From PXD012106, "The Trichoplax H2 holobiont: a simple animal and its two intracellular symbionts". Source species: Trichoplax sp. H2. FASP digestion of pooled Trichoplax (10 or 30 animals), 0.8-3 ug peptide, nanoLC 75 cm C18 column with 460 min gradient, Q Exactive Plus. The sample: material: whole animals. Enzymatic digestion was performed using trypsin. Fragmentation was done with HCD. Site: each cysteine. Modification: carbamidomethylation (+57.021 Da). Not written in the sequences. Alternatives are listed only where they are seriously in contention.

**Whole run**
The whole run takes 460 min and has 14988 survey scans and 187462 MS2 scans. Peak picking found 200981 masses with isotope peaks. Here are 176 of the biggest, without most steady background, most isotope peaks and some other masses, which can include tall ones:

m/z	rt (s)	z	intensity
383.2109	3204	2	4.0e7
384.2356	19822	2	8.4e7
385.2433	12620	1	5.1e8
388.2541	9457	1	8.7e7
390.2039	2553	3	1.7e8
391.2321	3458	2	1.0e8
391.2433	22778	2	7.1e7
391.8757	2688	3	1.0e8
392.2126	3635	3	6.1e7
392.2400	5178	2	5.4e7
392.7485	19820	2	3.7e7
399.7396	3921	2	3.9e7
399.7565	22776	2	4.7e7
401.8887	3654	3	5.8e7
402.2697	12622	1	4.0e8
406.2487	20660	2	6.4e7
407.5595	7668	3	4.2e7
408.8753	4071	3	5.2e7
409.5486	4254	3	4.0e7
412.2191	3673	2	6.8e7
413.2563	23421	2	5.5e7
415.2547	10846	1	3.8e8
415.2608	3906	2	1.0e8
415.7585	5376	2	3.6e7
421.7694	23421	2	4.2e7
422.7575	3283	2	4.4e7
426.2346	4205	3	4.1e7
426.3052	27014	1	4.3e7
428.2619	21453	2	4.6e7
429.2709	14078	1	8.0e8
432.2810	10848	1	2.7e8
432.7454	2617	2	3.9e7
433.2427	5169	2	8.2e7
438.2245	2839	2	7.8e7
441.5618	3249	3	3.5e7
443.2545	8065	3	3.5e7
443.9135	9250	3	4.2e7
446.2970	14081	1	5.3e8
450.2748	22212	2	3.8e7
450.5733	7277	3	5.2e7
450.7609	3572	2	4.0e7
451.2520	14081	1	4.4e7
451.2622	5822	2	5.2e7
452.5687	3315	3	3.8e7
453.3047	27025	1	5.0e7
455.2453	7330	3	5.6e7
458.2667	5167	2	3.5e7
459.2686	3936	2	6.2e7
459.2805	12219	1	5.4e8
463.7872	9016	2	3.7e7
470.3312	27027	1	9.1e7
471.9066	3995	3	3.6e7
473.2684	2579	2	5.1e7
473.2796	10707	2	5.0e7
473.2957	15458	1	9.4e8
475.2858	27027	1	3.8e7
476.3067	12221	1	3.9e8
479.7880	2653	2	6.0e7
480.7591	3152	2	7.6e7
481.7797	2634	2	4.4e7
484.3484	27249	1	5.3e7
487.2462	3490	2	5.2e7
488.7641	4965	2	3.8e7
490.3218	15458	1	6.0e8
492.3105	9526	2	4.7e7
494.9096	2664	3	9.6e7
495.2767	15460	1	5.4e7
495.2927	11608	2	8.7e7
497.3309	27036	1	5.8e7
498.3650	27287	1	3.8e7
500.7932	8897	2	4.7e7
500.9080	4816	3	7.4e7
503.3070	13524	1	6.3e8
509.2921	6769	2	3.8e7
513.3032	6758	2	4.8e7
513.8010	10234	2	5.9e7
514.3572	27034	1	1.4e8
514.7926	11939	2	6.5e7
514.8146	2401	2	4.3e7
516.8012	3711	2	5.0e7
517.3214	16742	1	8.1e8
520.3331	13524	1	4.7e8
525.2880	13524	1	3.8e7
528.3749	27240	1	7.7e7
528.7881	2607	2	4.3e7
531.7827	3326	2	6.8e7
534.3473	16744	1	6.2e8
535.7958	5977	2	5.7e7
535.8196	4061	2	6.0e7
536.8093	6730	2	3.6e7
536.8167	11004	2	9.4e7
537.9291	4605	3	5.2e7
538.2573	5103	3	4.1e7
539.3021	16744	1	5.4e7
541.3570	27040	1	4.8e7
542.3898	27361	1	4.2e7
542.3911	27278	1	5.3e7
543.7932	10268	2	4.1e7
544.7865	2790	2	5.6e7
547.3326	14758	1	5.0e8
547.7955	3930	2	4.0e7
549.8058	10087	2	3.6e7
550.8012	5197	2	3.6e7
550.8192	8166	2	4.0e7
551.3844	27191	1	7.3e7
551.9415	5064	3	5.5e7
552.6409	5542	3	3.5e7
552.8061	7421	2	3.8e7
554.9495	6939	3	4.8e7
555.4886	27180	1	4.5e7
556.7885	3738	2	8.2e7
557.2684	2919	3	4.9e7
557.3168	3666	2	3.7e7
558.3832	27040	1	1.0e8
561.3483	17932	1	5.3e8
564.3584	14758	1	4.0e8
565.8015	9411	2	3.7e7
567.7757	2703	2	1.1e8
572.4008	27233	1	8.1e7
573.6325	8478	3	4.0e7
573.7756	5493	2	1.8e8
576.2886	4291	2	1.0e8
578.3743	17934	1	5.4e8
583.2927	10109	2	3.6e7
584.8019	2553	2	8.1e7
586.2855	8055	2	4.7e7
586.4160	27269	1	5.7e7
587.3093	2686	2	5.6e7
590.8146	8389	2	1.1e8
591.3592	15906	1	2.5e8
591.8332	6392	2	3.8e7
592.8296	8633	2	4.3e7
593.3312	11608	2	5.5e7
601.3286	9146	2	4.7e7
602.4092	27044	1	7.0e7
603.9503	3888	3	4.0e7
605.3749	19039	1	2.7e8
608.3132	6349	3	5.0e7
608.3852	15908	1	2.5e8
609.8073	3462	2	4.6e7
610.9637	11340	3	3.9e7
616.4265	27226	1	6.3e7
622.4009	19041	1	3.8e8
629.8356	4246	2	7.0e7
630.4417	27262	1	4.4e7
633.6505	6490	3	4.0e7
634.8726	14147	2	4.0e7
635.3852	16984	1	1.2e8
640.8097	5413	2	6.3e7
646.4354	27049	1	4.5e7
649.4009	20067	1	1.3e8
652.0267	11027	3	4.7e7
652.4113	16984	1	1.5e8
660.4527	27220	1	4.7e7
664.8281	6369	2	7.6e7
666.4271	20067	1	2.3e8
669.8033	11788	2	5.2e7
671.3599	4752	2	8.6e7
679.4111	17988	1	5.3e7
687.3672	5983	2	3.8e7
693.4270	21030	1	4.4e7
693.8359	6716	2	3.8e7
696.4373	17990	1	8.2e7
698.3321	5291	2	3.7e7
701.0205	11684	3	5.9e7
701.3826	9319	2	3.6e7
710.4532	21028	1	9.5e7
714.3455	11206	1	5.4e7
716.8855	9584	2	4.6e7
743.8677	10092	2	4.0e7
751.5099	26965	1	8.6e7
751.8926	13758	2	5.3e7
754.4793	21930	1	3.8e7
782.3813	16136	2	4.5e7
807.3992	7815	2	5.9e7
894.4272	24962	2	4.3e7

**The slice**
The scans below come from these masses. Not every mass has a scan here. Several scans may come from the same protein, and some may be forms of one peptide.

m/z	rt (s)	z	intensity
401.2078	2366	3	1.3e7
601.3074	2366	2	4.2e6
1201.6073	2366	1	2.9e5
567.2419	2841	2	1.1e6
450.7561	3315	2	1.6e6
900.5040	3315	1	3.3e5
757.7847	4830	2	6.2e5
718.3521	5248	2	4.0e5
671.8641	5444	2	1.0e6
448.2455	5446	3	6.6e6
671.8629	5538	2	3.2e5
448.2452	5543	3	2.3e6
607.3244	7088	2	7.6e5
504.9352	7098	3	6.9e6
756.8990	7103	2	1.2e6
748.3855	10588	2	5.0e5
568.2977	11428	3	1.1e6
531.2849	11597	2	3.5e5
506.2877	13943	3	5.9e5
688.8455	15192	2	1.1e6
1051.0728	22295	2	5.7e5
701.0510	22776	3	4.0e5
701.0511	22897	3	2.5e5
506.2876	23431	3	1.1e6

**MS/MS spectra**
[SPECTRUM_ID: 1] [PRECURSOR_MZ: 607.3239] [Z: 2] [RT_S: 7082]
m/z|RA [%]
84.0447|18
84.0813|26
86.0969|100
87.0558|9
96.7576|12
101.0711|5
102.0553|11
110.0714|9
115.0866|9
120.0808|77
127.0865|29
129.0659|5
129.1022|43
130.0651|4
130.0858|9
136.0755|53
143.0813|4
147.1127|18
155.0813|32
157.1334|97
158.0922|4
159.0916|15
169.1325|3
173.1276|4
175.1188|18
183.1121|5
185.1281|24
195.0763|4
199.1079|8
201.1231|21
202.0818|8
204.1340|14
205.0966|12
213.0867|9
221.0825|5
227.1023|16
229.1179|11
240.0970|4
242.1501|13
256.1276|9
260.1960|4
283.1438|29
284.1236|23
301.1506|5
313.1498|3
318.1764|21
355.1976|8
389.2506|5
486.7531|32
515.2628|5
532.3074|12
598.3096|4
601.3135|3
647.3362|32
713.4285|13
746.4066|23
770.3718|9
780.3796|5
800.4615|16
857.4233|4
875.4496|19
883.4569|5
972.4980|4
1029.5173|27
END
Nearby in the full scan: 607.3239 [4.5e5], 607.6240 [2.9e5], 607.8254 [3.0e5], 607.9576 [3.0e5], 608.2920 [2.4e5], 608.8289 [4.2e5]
Fragment matches: 147.1127 is y1 +K | 204.1340 is y2 +G | 318.1764 is y3 +N | 532.3074 is y5 +TI | 647.3362 is y6 +D | 746.4066 is y7 +V | 875.4496 is y8 +E | 972.4980 is y9 +P | 486.7531 is y9^2 | 1029.5173 is y10 +G | 515.2628 is y10^2 | 185.1281 is b2 +AI | 242.1501 is b3 +G | 129.1022 is y1-18 | 130.0858 is y1-17 | 301.1506 is y3-17 | 157.1334 is a2 | 127.0865 is int GP-28 | 155.0813 is int GP | 199.1079 is int PE-28 | 201.1231 is int EV-28 | 227.1023 is int PE | 229.1179 is int EV | 284.1236 is int GPE | 84.0447 is E-18 immonium | 84.0813 is K-17 immonium | 86.0969 is L/I immonium | 87.0558 is N immonium | 102.0553 is E immonium
Peptide call: AIGPEVDTINGK
P(correct): 99%

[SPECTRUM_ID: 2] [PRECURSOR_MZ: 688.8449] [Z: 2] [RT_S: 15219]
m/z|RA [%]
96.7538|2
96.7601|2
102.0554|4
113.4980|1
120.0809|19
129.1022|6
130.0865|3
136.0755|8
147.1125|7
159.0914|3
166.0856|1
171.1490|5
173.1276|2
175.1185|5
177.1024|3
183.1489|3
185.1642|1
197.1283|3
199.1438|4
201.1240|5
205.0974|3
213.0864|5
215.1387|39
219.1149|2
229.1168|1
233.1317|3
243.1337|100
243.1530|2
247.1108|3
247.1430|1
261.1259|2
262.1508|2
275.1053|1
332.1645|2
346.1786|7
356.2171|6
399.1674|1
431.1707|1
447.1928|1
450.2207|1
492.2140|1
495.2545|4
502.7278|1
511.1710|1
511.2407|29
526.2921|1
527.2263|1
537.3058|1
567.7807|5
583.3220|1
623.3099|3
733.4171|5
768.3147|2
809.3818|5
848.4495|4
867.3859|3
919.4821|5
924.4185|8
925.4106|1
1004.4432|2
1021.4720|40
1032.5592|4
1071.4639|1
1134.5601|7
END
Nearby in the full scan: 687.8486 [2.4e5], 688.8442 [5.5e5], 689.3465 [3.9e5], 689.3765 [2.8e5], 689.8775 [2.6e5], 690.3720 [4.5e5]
Fragment matches: 147.1125 is y1 +K | 495.2545 is y4 +NSF | 623.3099 is y5 +Q | 924.4185 is y7 +DW | 1021.4720 is y8 +P | 511.2407 is y8^2 | 1134.5601 is y9 +L | 567.7807 is y9^2 | 243.1337 is b2 +IE | 356.2171 is b3 +L | 129.1022 is y1-18 | 130.0865 is y1-17 | 1004.4432 is y8-17 | 502.7278 is y8-17^2 | 215.1387 is a2 | 213.0864 is int PD | 399.1674 is int PDW | 527.2263 is int PDWQ | 102.0554 is E immonium | 120.0809 is F immonium | 159.0914 is W immonium
Peptide call: IELPDWQNSFK
P(correct): 99%
Looks chimeric with: VVM(ox)LADPVAAFTK (2+, m/z 689.38): 199.1438 is b2 | 346.1786 is b3 | 537.3058 is y5 | 848.4495 is y8 | 919.4821 is y9

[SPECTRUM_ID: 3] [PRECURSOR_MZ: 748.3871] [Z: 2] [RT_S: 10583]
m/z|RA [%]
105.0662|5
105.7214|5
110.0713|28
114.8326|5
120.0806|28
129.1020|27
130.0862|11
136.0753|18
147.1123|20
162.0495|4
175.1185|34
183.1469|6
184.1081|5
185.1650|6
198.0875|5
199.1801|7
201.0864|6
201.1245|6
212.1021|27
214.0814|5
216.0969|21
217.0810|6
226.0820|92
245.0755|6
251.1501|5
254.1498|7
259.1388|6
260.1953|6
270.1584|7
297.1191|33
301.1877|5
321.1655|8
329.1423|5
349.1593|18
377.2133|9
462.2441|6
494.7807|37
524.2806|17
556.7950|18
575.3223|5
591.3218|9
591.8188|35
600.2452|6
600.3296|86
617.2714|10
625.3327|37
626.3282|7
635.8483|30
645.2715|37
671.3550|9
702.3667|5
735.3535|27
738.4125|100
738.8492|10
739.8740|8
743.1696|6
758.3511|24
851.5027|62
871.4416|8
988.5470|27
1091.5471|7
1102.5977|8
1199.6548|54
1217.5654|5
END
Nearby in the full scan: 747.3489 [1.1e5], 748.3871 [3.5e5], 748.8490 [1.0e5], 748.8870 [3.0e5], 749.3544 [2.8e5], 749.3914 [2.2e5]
Fragment matches: 175.1185 is y1 +R | 377.2133 is y3 +TT | 524.2806 is y4 +F | 625.3327 is y5 +T | 738.4125 is y6 +I | 851.5027 is y7 +I | 988.5470 is y8 +H | 494.7807 is y8^2 | 1102.5977 is y9 +N | 1199.6548 is y10 +P | 600.3296 is y10^2 | 635.8483 is y11^2 +A | 226.0820 is b3 +GN(-nh3)A | 297.1191 is b4 +A | 645.2715 is b7 +PNH | 758.3511 is b8 +I | 871.4416 is b9 +I | 259.1388 is y2-17 | 591.3218 is y10-18^2 | 591.8188 is y10-17^2 | 198.0875 is a3 | 739.8740 is p-17^2 | 184.1081 is int PN-28 | 212.1021 is int PN | 251.1501 is int HI | 349.1593 is int PNH | 462.2441 is int PNHI | 110.0713 is H immonium | 120.0806 is F immonium
Peptide call: GN(-nh3)AAPNHIITFTTR
P(correct): 75%
Alternative assignments: other, probability 25%

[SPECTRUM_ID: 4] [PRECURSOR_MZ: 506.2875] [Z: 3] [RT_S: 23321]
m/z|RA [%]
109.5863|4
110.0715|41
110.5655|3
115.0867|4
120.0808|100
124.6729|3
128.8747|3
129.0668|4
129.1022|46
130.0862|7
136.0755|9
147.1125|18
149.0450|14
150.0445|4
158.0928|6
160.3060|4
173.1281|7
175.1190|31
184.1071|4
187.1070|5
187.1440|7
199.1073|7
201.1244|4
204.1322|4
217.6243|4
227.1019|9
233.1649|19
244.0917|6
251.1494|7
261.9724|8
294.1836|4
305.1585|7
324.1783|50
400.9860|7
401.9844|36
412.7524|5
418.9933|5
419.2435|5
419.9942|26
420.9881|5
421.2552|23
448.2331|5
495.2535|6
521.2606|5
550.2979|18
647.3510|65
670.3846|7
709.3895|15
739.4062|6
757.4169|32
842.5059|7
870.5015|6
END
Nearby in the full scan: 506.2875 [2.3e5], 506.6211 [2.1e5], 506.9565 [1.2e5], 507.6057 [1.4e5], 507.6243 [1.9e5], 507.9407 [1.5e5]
Fragment matches: 175.1190 is y1 +R | 421.2552 is y3 +VF | 550.2979 is y4 +E | 647.3510 is y5 +P | 324.1783 is y5^2 | 709.3895 is y12^2 | 187.1070 is b2 +VS | 670.3846 is b6 | 757.4169 is b7 +S | 870.5015 is b8 +L | 158.0928 is y1-17 | 305.1585 is y2-17 | 739.4062 is b7-18 | 842.5059 is a8 | 173.1281 is int SL-28 | 199.1073 is int PE-28 | 201.1244 is int SL | 227.1019 is int PE | 120.0808 is F immonium
Peptide call: VSLRVDSLPEVFR
P(correct): 99%

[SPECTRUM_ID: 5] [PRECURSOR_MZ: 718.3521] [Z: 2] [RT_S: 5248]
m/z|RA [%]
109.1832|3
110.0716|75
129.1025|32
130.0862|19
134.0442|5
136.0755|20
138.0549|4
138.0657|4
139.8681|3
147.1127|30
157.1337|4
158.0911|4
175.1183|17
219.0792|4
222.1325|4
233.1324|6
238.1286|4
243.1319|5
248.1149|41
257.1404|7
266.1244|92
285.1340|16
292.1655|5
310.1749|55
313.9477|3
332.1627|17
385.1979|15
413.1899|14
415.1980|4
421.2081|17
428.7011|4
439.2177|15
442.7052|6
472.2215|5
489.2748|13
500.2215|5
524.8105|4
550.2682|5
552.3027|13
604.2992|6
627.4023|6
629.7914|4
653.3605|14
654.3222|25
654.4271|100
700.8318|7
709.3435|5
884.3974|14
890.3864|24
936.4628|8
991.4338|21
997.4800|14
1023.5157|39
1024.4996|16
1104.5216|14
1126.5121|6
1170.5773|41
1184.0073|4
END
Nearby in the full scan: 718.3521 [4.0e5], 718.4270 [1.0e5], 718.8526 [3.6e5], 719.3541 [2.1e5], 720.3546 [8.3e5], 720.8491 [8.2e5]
Fragment matches: 147.1127 is y1 +K | 310.1749 is y2 +Y | 439.2177 is y3 +E | 552.3027 is y4 +I | 936.4628 is y8 | 1023.5157 is y9 +S | 1170.5773 is y10 +F | 654.3222 is y11^2 +H | 266.1244 is b3 +GAH | 413.1899 is b4 +F | 500.2215 is b5 +S | 884.3974 is b9 | 442.7052 is b9^2 | 997.4800 is b10 +I | 1126.5121 is b11 +E | 129.1025 is y1-18 | 130.0862 is y1-17 | 292.1655 is y2-18 | 421.2081 is y3-18 | 248.1149 is b3-18 | 238.1286 is a3 | 385.1979 is a4 | 709.3435 is p-18^2 | 243.1319 is int IE | 257.1404 is int HF-28 | 285.1340 is int HF | 110.0716 is H immonium | 136.0755 is Y immonium
Peptide call: GAHFSGNNVIEYK
P(correct): 99%

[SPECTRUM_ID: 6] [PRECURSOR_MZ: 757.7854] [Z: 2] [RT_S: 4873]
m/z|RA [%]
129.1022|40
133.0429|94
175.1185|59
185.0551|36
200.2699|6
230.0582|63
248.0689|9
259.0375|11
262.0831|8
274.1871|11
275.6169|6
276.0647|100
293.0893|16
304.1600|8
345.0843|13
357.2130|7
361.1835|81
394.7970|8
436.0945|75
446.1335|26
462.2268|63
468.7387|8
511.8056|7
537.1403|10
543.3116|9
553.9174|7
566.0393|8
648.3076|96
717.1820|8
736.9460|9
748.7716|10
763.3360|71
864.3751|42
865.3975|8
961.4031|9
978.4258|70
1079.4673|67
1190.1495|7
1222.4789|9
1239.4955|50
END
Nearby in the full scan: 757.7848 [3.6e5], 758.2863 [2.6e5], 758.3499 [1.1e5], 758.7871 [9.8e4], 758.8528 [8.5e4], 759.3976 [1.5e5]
Fragment matches: 175.1185 is y1 +R | 304.1600 is y2 +E | 361.1835 is y3 +G | 462.2268 is y4 +T | 648.3076 is y5 +W | 763.3360 is y6 +D | 864.3751 is y7 +T | 978.4258 is y8 +N | 1079.4673 is y9 +T | 1239.4955 is y10 +C | 276.0647 is b2 +CD | 436.0945 is b3 +C | 537.1403 is b4 +T | 961.4031 is y8-17 | 1222.4789 is y10-17 | 133.0429 is a1 | 248.0689 is a2 | 748.7716 is p-18^2 | 262.0831 is int CT
Peptide call: CDCTNTDWTGER
P(correct): 99%

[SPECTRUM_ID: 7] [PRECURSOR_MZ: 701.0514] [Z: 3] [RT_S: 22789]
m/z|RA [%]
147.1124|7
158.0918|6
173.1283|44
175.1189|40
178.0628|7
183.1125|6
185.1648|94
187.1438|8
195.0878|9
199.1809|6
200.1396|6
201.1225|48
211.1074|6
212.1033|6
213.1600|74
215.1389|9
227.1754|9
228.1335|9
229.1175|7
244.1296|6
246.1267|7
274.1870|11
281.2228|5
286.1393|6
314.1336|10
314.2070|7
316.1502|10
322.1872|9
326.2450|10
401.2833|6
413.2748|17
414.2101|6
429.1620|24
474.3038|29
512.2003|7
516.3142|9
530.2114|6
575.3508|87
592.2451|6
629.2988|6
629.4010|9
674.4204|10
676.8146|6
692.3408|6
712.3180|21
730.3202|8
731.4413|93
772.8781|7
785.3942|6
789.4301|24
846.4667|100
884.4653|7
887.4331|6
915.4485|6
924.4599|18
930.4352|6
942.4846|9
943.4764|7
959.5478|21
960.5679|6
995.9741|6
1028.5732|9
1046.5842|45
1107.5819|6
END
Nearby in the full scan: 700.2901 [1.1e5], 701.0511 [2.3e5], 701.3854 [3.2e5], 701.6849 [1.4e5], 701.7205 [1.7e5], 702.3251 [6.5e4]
Fragment matches: 175.1189 is y1 +R | 274.1870 is y2 +V | 474.3038 is y4 +SL | 575.3508 is y5 +T | 674.4204 is y6 +V | 731.4413 is y7 +G | 846.4667 is y8 +D | 959.5478 is y9 +I | 1046.5842 is y10 +S | 213.1600 is b2 +VI | 326.2450 is b3 +I | 413.2748 is b4 +S | 942.4846 is b9 | 158.0918 is y1-17 | 1028.5732 is y10-18 | 924.4599 is b9-18 | 185.1648 is a2 | 173.1283 is int IS-28 | 183.1125 is int IS-18 | 187.1438 is int TI-28 | 199.1809 is int II-28 | 201.1225 is int IS | 215.1389 is int TI | 227.1754 is int II | 229.1175 is int ID | 286.1393 is int SPT | 314.1336 is int PTD | 314.2070 is int IIS | 316.1502 is int SID | 429.1620 is int PTDD | 530.2114 is int PTDDT
Peptide call: VIISPTDDTISIDGVTSLVR
P(correct): 99%

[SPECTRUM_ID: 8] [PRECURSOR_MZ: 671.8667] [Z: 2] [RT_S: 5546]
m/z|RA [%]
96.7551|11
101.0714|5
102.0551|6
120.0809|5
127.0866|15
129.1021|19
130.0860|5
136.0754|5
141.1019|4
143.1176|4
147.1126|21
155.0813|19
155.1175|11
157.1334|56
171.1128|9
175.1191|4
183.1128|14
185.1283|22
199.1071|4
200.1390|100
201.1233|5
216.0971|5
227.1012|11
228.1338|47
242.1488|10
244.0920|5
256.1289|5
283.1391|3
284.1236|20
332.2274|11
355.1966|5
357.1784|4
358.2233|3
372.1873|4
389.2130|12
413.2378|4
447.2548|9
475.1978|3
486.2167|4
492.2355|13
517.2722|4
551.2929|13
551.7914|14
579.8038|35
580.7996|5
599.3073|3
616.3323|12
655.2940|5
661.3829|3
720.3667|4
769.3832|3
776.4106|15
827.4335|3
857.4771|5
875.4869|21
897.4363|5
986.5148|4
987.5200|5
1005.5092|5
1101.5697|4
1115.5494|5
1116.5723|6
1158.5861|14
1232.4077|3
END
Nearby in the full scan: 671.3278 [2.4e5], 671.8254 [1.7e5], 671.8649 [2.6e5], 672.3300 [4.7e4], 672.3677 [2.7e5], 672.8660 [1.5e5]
Compared with scan 1, this peptide measures about 129.09 Da heavier. The peaks in common include that scan's b2, b3 and y1. Moved by the same mass: that scan's y3 to 447.2548 (y4 here), y5 to 661.3829 (y6 here), y6 to 776.4106 (y7 here), y7 to 875.4869 (y8 here), y9 to 1101.5697 (y10 here).
Fragment matches: 147.1126 is y1 +K | 332.2274 is y3 +GK | 447.2548 is y4 +N(deam) | 661.3829 is y6 +TI | 776.4106 is y7 +D | 875.4869 is y8 +V | 1101.5697 is y10 +PE | 551.2929 is y10^2 | 1158.5861 is y11 +G | 579.8038 is y11^2 | 185.1283 is b2 +AI | 242.1488 is b3 +G | 129.1021 is y1-18 | 130.0860 is y1-17 | 857.4771 is y8-18 | 986.5148 is y9-18 | 157.1334 is a2 | 284.1236 is int GPE | 102.0551 is E immonium | 551.7914 is y10^2 iso1 | 987.5200 is y9-18 iso1
Peptide call: AIGPEVDTIN(deam)GKK
P(correct): 99%

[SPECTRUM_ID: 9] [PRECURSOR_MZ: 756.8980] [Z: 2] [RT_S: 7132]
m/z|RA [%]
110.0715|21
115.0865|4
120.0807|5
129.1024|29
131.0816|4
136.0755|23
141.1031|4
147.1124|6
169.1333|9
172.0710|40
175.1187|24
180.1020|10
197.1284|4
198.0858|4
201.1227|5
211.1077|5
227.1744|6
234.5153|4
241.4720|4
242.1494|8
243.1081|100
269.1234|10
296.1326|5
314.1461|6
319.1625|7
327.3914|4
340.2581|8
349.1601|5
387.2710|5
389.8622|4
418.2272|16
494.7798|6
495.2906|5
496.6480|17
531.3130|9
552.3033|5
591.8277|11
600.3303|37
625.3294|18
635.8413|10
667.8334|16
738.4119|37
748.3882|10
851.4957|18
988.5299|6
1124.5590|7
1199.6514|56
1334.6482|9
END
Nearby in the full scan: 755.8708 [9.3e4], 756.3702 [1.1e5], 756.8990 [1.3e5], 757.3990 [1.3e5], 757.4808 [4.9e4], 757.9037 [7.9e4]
Fragment matches: 175.1187 is y1 +R | 625.3294 is y5 | 738.4119 is y6 +I | 851.4957 is y7 +I | 494.7798 is y8^2 +H | 1199.6514 is y10 +PN | 600.3303 is y10^2 | 635.8413 is y11^2 +A | 172.0710 is b2 +GN | 243.1081 is b3 +A | 314.1461 is b4 +A | 296.1326 is b4-18 | 748.3882 is p-17^2 | 227.1744 is int II | 349.1601 is int PNH | 110.0715 is H immonium | 120.0807 is F immonium
Peptide call: GNAAPNHIITFTTR
P(correct): 99%

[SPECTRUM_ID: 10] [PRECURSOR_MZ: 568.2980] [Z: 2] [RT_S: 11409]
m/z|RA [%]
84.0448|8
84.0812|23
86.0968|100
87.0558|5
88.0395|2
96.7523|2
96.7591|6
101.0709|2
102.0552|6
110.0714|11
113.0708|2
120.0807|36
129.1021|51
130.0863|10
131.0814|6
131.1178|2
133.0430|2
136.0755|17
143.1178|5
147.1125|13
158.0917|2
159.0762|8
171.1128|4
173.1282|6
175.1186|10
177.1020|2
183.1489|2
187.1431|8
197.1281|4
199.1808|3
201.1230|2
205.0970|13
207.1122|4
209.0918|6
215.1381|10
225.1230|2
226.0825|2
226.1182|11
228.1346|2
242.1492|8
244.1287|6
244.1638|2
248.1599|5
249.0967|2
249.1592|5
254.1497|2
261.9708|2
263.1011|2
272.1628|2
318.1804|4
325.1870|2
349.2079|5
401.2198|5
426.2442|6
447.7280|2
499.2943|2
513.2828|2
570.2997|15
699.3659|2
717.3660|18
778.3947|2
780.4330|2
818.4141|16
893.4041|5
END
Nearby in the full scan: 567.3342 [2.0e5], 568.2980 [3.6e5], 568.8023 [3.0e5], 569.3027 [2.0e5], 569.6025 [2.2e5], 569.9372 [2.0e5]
Fragment matches: 175.1186 is y1 +R | 426.2442 is y4 +PGP | 570.2997 is y6 +GS | 717.3660 is y7 +F | 818.4141 is y8 +T | 205.0970 is b2 +FG | 318.1804 is b3 +L | 158.0917 is y1-17 | 401.2198 is b4-18 | 177.1020 is a2 | 143.1178 is int GL-28 | 171.1128 is int GL | 187.1431 is int LT-28 | 197.1281 is int LT-18 | 215.1381 is int LT | 86.0968 is L/I immonium | 120.0807 is F immonium
Peptide call: FGLTFGSPGPR
P(correct): 99%

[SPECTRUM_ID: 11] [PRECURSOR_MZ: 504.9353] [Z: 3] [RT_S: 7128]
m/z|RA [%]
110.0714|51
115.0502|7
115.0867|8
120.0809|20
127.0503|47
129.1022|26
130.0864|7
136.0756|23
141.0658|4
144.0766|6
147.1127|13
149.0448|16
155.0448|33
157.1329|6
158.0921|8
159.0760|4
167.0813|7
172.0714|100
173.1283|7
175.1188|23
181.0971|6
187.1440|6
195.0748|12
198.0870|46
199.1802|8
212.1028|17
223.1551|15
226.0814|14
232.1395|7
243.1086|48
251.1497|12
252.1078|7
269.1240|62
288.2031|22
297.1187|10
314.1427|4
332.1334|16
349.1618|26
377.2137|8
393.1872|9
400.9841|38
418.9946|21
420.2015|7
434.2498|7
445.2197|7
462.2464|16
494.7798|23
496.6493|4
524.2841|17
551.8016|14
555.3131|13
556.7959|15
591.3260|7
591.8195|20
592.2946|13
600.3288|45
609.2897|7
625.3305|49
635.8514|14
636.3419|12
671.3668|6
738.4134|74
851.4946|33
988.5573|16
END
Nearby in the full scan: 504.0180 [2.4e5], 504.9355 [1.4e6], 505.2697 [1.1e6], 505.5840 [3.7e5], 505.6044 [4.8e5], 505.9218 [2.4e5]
Same neutral mass as scan 9, in a different charge state and at about the same time. Shared peaks include that scan's b4, y1, y5, y6, y7, y8^2, y10^2 and y11^2.
Fragment matches: 175.1188 is y1 +R | 377.2137 is y3 +TT | 524.2841 is y4 +F | 625.3305 is y5 +T | 738.4134 is y6 +I | 851.4946 is y7 +I | 988.5573 is y8 +H | 494.7798 is y8^2 | 551.8016 is y9^2 +N | 600.3288 is y10^2 +P | 635.8514 is y11^2 +A | 671.3668 is y12^2 +A | 172.0714 is b2 +GN | 243.1086 is b3 +A | 314.1427 is b4 +A | 158.0921 is y1-17 | 591.3260 is y10-18^2 | 591.8195 is y10-17^2 | 155.0448 is b2-17 | 226.0814 is b3-17 | 297.1187 is b4-17 | 393.1872 is b5-18 | 144.0766 is a2 | 212.1028 is int PN | 223.1551 is int HI-28 | 251.1497 is int HI | 252.1078 is int NH | 349.1618 is int PNH | 420.2015 is int APNH | 462.2464 is int PNHI | 110.0714 is H immonium | 120.0809 is F immonium
Peptide call: GNAAPNHIITFTTR
P(correct): 99%

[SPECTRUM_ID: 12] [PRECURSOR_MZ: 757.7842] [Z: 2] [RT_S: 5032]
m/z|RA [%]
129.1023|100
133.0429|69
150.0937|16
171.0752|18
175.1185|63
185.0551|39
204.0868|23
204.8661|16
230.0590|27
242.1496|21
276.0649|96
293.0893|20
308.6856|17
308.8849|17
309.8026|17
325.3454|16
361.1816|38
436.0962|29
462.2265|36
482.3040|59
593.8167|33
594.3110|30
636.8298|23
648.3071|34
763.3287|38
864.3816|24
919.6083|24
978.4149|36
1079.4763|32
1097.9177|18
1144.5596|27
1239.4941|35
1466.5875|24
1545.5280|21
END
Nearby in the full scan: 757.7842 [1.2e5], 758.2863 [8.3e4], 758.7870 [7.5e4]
Same precursor as scan 6, but 3 min later. The peaks in common include that scan's y3, y4, y5, y6, y7, y8, y9 and y10.
Fragment matches: 175.1185 is y1 +R | 361.1816 is y3 +GE | 462.2265 is y4 +T | 648.3071 is y5 +W | 763.3287 is y6 +D | 864.3816 is y7 +T | 978.4149 is y8 +N | 1079.4763 is y9 +T | 1239.4941 is y10 +C | 276.0649 is b2 +CD | 436.0962 is b3 +C | 133.0429 is a1
Peptide call: CDCTNTDWTGER
P(correct): 99%

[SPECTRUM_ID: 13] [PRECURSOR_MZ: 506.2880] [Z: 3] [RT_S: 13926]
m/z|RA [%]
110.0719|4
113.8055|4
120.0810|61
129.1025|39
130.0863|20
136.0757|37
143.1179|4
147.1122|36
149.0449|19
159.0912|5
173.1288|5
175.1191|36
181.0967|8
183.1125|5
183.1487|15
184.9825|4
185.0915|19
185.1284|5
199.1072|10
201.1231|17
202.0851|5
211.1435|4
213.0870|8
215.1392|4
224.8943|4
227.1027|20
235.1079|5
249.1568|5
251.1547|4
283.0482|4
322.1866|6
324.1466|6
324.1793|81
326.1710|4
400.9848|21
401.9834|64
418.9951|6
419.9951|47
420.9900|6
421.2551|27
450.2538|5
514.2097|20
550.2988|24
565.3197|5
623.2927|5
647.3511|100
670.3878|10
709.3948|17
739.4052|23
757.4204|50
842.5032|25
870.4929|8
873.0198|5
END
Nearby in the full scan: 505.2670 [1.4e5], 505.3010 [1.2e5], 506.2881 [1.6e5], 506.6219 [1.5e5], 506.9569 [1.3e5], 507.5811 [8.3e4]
The same precursor as scan 4, but 157 min earlier. The peaks in common include scan 4's b6, b7, y1, y3, y4, y5, y5^2 and y12^2.
Fragment matches: 175.1191 is y1 +R | 322.1866 is y2 +F | 421.2551 is y3 +V | 550.2988 is y4 +E | 647.3511 is y5 +P | 324.1793 is y5^2 | 709.3948 is y12^2 | 670.3878 is b6 | 757.4204 is b7 +S | 739.4052 is b7-18 | 173.1288 is int SL-28 | 183.1125 is int SL-18 | 183.1487 is int LP-28 | 199.1072 is int PE-28 | 201.1231 is int SL | 211.1435 is int LP | 227.1027 is int PE | 326.1710 is int PEV | 120.0810 is F immonium
Peptide call: VSLRVDSLPEVFR
P(correct): 99%

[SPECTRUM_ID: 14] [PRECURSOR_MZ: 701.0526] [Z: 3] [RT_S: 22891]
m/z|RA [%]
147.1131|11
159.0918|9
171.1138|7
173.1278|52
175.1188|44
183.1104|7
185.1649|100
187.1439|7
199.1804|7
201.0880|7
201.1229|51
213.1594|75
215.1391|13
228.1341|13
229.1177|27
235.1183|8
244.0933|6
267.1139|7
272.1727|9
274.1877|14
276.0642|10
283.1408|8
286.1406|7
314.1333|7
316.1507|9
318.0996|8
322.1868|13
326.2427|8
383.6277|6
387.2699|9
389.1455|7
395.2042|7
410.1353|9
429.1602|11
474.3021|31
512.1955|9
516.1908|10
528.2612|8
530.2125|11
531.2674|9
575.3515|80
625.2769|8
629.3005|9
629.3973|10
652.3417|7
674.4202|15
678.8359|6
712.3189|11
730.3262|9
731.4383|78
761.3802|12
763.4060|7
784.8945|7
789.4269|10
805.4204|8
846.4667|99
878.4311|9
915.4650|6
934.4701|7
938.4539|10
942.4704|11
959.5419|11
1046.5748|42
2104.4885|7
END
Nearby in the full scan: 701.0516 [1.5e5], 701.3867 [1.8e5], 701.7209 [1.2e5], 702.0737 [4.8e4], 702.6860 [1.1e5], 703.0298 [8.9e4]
Same precursor as scan 7, but 2 min later. Shared peaks include scan 7's y2, y4, y5, y6, y7, y8, y9 and y10.
Fragment matches: 175.1188 is y1 +R | 274.1877 is y2 +V | 387.2699 is y3 +L | 474.3021 is y4 +S | 575.3515 is y5 +T | 674.4202 is y6 +V | 731.4383 is y7 +G | 846.4667 is y8 +D | 959.5419 is y9 +I | 1046.5748 is y10 +S | 213.1594 is b2 +VI | 326.2427 is b3 +I | 942.4704 is b9 | 185.1649 is a2 | 173.1278 is int IS-28 | 183.1104 is int IS-18 | 187.1439 is int TI-28 | 201.1229 is int IS | 215.1391 is int TI | 229.1177 is int ID | 286.1406 is int SPT | 314.1333 is int PTD | 316.1507 is int SID | 429.1602 is int PTDD
Peptide call: VIISPTDDTISIDGVTSLVR
P(correct): 99%

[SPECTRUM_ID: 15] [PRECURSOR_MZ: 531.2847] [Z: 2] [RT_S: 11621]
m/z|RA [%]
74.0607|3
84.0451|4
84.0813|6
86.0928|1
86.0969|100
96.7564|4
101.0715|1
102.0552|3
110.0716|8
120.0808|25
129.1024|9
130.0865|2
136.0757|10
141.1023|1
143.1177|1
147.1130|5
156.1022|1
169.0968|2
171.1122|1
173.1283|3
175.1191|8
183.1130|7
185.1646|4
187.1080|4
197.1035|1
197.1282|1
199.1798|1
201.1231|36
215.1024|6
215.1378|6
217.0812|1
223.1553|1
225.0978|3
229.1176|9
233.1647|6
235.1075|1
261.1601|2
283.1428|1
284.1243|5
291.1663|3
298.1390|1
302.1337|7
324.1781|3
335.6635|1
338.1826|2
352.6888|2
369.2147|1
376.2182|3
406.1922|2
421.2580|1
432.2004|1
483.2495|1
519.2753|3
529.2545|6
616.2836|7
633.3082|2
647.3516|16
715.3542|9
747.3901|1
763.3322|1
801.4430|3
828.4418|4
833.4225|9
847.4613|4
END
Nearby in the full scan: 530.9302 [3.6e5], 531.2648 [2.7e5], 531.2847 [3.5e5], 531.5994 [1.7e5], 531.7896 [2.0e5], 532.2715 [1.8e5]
Against scan 4, this peptide measures about 455.29 Da lighter. Shared peaks include scan 4's y1, y3, y5 and y5^2. Moved by the same mass: scan 4's b6 to 215.1024 (b2 here), b7 to 302.1337 (b3 here).
Fragment matches: 175.1191 is y1 +R | 421.2580 is y3 +VF | 647.3516 is y5 +PE | 324.1781 is y5^2 | 847.4613 is y7 +SL | 215.1024 is b2 +VD | 302.1337 is b3 +S | 284.1243 is b3-18 | 187.1080 is a2 | 173.1283 is int SL-28 | 183.1130 is int SL-18 | 201.1231 is int SL | 84.0451 is E-18 immonium | 86.0969 is L/I immonium | 102.0552 is E immonium | 120.0808 is F immonium
Peptide call: VDSLPEVFR
P(correct): 95%
Looks chimeric with: IDFYSHLVSPPCR (3+, m/z 530.93): 229.1176 is b2 | 432.2004 is y3 | 529.2545 is y4 | 616.2836 is y5 | 715.3542 is y6 | 828.4418 is y7

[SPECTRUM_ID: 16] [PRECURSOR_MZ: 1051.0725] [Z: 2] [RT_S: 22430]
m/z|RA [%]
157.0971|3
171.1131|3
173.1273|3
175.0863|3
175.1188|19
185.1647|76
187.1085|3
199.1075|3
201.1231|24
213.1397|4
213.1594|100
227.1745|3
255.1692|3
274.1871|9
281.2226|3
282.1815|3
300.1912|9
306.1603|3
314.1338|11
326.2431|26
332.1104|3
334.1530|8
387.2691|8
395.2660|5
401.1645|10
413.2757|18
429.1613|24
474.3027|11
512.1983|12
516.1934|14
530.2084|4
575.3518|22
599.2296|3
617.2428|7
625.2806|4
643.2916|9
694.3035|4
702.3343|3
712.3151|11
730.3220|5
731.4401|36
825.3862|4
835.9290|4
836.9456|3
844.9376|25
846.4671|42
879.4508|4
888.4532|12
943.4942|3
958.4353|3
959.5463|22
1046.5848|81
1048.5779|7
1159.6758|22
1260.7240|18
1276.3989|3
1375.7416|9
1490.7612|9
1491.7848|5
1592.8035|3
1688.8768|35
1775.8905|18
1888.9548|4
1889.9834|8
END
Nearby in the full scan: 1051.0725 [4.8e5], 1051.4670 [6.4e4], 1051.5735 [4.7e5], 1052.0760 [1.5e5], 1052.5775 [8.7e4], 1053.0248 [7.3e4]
The same neutral mass as scan 7, in a different charge state, but 6 min earlier. The peaks in common include that scan's y1, y2, y4, y5, y7, y8, y9 and y10.
Fragment matches: 175.1188 is y1 +R | 274.1871 is y2 +V | 387.2691 is y3 +L | 474.3027 is y4 +S | 575.3518 is y5 +T | 731.4401 is y7 +GV | 846.4671 is y8 +D | 959.5463 is y9 +I | 1046.5848 is y10 +S | 1159.6758 is y11 +I | 1260.7240 is y12 +T | 1375.7416 is y13 +D | 1490.7612 is y14 +D | 1688.8768 is y16 +PT | 844.9376 is y16^2 | 1775.8905 is y17 +S | 888.4532 is y17^2 | 213.1594 is b2 +VI | 326.2431 is b3 +I | 413.2757 is b4 +S | 835.9290 is y16-18^2 | 879.4508 is y17-18^2 | 395.2660 is b4-18 | 185.1647 is a2 | 157.0971 is int GV | 171.1131 is int PT-28 | 173.1273 is int IS-28 | 199.1075 is int PT | 201.1231 is int IS | 227.1745 is int II | 282.1815 is int SLV-18 | 300.1912 is int SLV | 314.1338 is int PTD | 332.1104 is int TDD | 401.1645 is int SPTD | 429.1613 is int PTDD | 530.2084 is int PTDDT | 643.2916 is int PTDDTI
Peptide call: VIISPTDDTISIDGVTSLVR
P(correct): 99%

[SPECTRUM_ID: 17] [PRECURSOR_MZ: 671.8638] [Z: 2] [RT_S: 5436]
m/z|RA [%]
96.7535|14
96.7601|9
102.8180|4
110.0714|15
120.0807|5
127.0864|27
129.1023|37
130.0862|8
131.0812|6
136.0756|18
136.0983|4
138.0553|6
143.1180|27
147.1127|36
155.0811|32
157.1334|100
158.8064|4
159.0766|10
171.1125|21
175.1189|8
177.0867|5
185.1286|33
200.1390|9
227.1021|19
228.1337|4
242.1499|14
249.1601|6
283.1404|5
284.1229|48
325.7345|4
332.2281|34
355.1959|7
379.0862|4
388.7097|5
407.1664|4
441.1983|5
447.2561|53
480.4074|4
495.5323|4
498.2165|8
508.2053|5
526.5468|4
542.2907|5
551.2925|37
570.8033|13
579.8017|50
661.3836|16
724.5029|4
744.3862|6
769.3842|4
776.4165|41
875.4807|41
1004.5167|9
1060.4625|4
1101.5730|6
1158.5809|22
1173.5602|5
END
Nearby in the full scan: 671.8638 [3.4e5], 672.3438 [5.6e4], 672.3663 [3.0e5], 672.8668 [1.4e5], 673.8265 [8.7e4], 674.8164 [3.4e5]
The same precursor as scan 8, but 2 min earlier. Shared peaks include scan 8's y4, y6, y7, y8, y10, y10^2, y11 and y11^2.
Fragment matches: 147.1127 is y1 +K | 332.2281 is y3 +GK | 447.2561 is y4 +N(deam) | 661.3836 is y6 +TI | 776.4165 is y7 +D | 388.7097 is y7^2 | 875.4807 is y8 +V | 1004.5167 is y9 +E | 1101.5730 is y10 +P | 551.2925 is y10^2 | 1158.5809 is y11 +G | 579.8017 is y11^2 | 185.1286 is b2 +AI | 242.1499 is b3 +G | 129.1023 is y1-18 | 130.0862 is y1-17 | 542.2907 is y10-18^2 | 570.8033 is y11-18^2 | 157.1334 is a2 | 127.0864 is int GP-28 | 143.1180 is int IG-28 | 155.0811 is int GP | 171.1125 is int IG | 227.1021 is int PE | 284.1229 is int GPE | 441.1983 is int PEVD
Peptide call: AIGPEVDTIN(deam)GKK
P(correct): 99%

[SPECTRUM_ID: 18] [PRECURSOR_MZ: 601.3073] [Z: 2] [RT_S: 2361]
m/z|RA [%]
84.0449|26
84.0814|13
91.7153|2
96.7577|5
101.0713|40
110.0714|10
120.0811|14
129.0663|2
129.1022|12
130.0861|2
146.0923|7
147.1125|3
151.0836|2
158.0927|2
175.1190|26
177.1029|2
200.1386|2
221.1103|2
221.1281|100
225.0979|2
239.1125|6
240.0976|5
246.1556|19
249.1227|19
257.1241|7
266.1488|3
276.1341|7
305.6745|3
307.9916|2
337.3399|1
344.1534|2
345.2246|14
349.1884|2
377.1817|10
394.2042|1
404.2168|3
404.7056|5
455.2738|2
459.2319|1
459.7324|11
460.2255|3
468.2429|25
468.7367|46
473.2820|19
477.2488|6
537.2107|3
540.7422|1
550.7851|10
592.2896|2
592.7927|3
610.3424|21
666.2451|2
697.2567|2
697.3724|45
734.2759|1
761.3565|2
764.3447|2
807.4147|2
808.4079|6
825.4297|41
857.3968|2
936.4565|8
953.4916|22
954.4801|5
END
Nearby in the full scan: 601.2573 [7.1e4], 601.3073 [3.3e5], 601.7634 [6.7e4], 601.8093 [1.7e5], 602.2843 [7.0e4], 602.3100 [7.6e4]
Fragment matches: 175.1190 is y1 +R | 246.1556 is y2 +A | 345.2246 is y3 +V | 473.2820 is y4 +Q | 610.3424 is y5 +H | 305.6745 is y5^2 | 697.3724 is y6 +S | 349.1884 is y6^2 | 825.4297 is y7 +Q | 953.4916 is y8 +Q | 477.2488 is y8^2 | 550.7851 is y9^2 +F | 249.1227 is b2 +TF | 377.1817 is b3 +Q | 857.3968 is b7 | 158.0927 is y1-17 | 455.2738 is y4-18 | 807.4147 is y7-18 | 808.4079 is y7-17 | 404.2168 is y7-18^2 | 404.7056 is y7-17^2 | 936.4565 is y8-17 | 468.2429 is y8-18^2 | 468.7367 is y8-17^2 | 221.1281 is a2 | 592.7927 is p-17^2 | 225.0979 is int SH | 257.1241 is int QQ | 276.1341 is int FQ | 344.1534 is int QQS | 84.0449 is Q-17 immonium | 101.0713 is Q immonium | 110.0714 is H immonium | 120.0811 is F immonium
Peptide call: TFQQSHQVAR
P(correct): 99%

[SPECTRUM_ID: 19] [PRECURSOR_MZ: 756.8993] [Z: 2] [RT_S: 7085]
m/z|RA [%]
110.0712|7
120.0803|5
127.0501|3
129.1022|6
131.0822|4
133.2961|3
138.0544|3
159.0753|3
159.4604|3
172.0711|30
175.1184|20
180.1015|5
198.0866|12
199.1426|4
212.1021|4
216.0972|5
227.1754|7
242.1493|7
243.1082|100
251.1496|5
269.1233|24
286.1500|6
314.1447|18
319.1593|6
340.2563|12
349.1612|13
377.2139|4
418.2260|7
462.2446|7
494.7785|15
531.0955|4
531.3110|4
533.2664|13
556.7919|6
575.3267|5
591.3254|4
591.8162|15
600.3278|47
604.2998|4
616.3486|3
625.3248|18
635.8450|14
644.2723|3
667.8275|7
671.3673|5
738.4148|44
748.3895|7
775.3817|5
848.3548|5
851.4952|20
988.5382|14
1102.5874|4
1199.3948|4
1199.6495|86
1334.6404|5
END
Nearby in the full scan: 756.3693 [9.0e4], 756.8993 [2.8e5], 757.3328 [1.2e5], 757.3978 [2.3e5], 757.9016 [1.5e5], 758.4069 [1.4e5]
The same neutral mass as scan 11, in a different charge state. The peaks in common include scan 11's y3, y5, y6, y7, y8^2, y10^2, y11^2 and y12^2.
Fragment matches: 175.1184 is y1 +R | 377.2139 is y3 +TT | 625.3248 is y5 +TF | 738.4148 is y6 +I | 851.4952 is y7 +I | 494.7785 is y8^2 +H | 1102.5874 is y9 +N | 1199.6495 is y10 +P | 600.3278 is y10^2 | 635.8450 is y11^2 +A | 671.3673 is y12^2 +A | 172.0711 is b2 +GN | 243.1082 is b3 +A | 314.1447 is b4 +A | 775.3817 is b8 | 591.3254 is y10-18^2 | 591.8162 is y10-17^2 | 286.1500 is a4 | 748.3895 is p-17^2 | 212.1021 is int PN | 227.1754 is int II | 251.1496 is int HI | 349.1612 is int PNH | 462.2446 is int PNHI | 575.3267 is int PNHII | 110.0712 is H immonium | 120.0803 is F immonium
Peptide call: GNAAPNHIITFTTR
P(correct): 99%

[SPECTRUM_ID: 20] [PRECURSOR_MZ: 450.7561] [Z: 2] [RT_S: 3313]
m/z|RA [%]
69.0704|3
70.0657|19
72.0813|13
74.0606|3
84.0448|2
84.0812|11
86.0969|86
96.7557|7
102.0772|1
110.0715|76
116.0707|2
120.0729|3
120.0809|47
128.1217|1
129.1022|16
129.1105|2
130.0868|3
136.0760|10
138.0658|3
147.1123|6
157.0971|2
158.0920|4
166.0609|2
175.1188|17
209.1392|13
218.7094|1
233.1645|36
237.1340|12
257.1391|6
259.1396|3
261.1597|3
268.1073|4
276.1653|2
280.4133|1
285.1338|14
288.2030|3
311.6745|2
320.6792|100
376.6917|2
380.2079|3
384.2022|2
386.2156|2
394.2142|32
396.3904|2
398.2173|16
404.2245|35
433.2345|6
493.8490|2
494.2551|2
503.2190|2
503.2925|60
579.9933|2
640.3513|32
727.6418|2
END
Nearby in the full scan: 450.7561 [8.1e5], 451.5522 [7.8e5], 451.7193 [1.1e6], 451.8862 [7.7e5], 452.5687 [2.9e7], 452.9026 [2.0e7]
Fragment matches: 175.1188 is y1 +R | 276.1653 is y2 +T | 404.2245 is y3 +Q | 503.2925 is y4 +V | 640.3513 is y5 +H | 320.6792 is y5^2 | 394.2142 is y6^2 +F | 261.1597 is b2 +IF | 398.2173 is b3 +H | 158.0920 is y1-17 | 259.1396 is y2-17 | 386.2156 is y3-18 | 311.6745 is y5-18^2 | 380.2079 is b3-18 | 233.1645 is a2 | 209.1392 is int HV-28 | 237.1340 is int HV | 257.1391 is int FH-28 | 285.1338 is int FH | 384.2022 is int FHV | 72.0813 is V immonium | 74.0606 is T immonium | 84.0448 is Q-17 immonium | 86.0969 is L/I immonium | 110.0715 is H immonium | 120.0809 is F immonium
Peptide call: IFHVQTR
P(correct): 99%

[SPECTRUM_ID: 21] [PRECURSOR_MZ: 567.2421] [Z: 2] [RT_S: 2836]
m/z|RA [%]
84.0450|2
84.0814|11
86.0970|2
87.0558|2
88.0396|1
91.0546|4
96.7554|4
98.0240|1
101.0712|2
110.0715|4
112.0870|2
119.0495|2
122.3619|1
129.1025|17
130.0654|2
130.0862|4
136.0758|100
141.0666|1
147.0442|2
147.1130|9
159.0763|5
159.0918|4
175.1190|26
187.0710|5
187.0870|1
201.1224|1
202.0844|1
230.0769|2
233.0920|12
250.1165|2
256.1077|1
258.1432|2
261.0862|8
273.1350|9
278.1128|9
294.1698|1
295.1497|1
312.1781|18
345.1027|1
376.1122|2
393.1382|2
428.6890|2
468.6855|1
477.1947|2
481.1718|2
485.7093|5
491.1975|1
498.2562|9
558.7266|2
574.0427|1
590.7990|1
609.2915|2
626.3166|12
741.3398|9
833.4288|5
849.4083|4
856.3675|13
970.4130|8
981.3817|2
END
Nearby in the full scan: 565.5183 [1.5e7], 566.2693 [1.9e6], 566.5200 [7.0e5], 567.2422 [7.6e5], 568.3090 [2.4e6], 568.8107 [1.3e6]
Fragment matches: 175.1190 is y1 +R | 312.1781 is y2 +H | 498.2562 is y3 +W | 626.3166 is y4 +Q | 741.3398 is y5 +D | 856.3675 is y6 +D | 428.6890 is y6^2 | 970.4130 is y7 +N | 485.7093 is y7^2 | 278.1128 is b2 +YN | 393.1382 is b3 +D | 295.1497 is y2-17 | 609.2915 is y4-17 | 477.1947 is y7-17^2 | 261.0862 is b2-17 | 376.1122 is b3-17 | 250.1165 is a2 | 558.7266 is p-17^2 | 230.0769 is int ND | 345.1027 is int NDD | 84.0450 is Q-17 immonium | 87.0558 is N immonium | 88.0396 is D immonium | 101.0712 is Q immonium | 110.0715 is H immonium | 112.0870 is R-17 immonium | 136.0758 is Y immonium | 159.0918 is W immonium
Peptide call: YNDDQWHR
P(correct): 99%

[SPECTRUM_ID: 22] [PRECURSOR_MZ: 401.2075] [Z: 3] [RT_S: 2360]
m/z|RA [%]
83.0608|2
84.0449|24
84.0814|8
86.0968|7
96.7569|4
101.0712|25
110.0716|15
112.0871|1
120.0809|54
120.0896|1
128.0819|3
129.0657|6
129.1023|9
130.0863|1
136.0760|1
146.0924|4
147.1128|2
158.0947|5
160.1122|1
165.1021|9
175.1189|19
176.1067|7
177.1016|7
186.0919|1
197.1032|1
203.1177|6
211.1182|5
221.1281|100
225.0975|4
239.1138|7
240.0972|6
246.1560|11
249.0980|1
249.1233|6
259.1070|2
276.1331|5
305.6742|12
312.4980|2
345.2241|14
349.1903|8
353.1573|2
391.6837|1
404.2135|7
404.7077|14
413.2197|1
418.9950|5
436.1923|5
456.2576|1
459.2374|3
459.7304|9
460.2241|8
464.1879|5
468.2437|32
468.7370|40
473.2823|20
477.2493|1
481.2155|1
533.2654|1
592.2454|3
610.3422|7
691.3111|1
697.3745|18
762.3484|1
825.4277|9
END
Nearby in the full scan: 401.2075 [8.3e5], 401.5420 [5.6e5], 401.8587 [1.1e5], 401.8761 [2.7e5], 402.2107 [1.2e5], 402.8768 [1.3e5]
Same neutral mass as scan 18, in a different charge state and at about the same time. Shared peaks include scan 18's y3, y4, y5, y5^2, y6, y6^2, y7 and y8^2.
Fragment matches: 175.1189 is y1 +R | 246.1560 is y2 +A | 345.2241 is y3 +V | 473.2823 is y4 +Q | 610.3422 is y5 +H | 305.6742 is y5^2 | 697.3745 is y6 +S | 349.1903 is y6^2 | 825.4277 is y7 +Q | 413.2197 is y7^2 | 477.2493 is y8^2 +Q | 249.1233 is b2 +TF | 158.0947 is y1-17 | 456.2576 is y4-17 | 404.2135 is y7-18^2 | 404.7077 is y7-17^2 | 468.2437 is y8-18^2 | 468.7370 is y8-17^2 | 221.1281 is a2 | 197.1032 is int SH-28 | 225.0975 is int SH | 276.1331 is int FQ | 353.1573 is int QSH | 481.2155 is int QQSH | 84.0449 is Q-17 immonium | 101.0712 is Q immonium | 110.0716 is H immonium | 112.0871 is R-17 immonium | 120.0809 is F immonium
Peptide call: TFQQSHQVAR
P(correct): 99%

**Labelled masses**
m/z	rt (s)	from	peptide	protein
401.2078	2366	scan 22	TFQQSHQVAR	Uncharacterized protein (B3S8K5)
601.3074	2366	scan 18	TFQQSHQVAR	Uncharacterized protein (B3S8K5)
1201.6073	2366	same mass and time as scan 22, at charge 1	TFQQSHQVAR	Uncharacterized protein (B3S8K5)
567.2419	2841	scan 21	YNDDQWHR	Uncharacterized protein (B3S8K5)
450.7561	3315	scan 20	IFHVQTR	Uncharacterized protein (B3S8K5)
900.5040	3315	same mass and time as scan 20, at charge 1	IFHVQTR	Uncharacterized protein (B3S8K5)
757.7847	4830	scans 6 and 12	CDCTNTDWTGER	Uncharacterized protein (B3S8K5)
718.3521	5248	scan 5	GAHFSGNNVIEYK	Uncharacterized protein (B3S8K5)
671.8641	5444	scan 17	AIGPEVDTIN(deam)GKK	Uncharacterized protein (B3S8K5)
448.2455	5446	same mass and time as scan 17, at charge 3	AIGPEVDTIN(deam)GKK	Uncharacterized protein (B3S8K5)
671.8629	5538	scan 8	AIGPEVDTIN(deam)GKK	Uncharacterized protein (B3S8K5)
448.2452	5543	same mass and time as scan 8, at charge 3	AIGPEVDTIN(deam)GKK	Uncharacterized protein (B3S8K5)
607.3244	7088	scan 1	AIGPEVDTINGK	Uncharacterized protein (B3S8K5)
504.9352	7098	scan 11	GNAAPNHIITFTTR	Uncharacterized protein (B3S8K5)
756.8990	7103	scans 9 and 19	GNAAPNHIITFTTR	Uncharacterized protein (B3S8K5)
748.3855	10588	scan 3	GN(-nh3)AAPNHIITFTTR (uncertain)	Uncharacterized protein (B3S8K5), if the peptide is right
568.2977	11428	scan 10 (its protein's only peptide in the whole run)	FGLTFGSPGPR	Tropomodulin (B3RI12) (rests on one peptide)
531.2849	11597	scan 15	VDSLPEVFR	Uncharacterized protein (B3S8K5)
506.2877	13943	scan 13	VSLRVDSLPEVFR	Uncharacterized protein (B3S8K5)
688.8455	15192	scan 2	IELPDWQNSFK	Uncharacterized protein (B3S8K5)
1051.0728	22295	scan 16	VIISPTDDTISIDGVTSLVR	Uncharacterized protein (B3S8K5)
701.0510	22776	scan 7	VIISPTDDTISIDGVTSLVR	Uncharacterized protein (B3S8K5)
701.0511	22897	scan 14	VIISPTDDTISIDGVTSLVR	Uncharacterized protein (B3S8K5)
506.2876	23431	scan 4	VSLRVDSLPEVFR	Uncharacterized protein (B3S8K5)

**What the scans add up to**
- Scans 1, 2, 4, 5, 6, 7, 8, 9, 11, 12, 13, 14, 15, 16, 17, 18, 19, 20, 21 and 22: 12 peptides of Uncharacterized protein (TRIADDRAFT_60571, B3S8K5, Trichoplax adhaerens). These scans cover residues 564-577, 581-591, 652-659, 669-691, 765-776, 782-794, 822-828, 865-884 and 1039-1051 of its 1055 residues. Scan 3 may belong here too.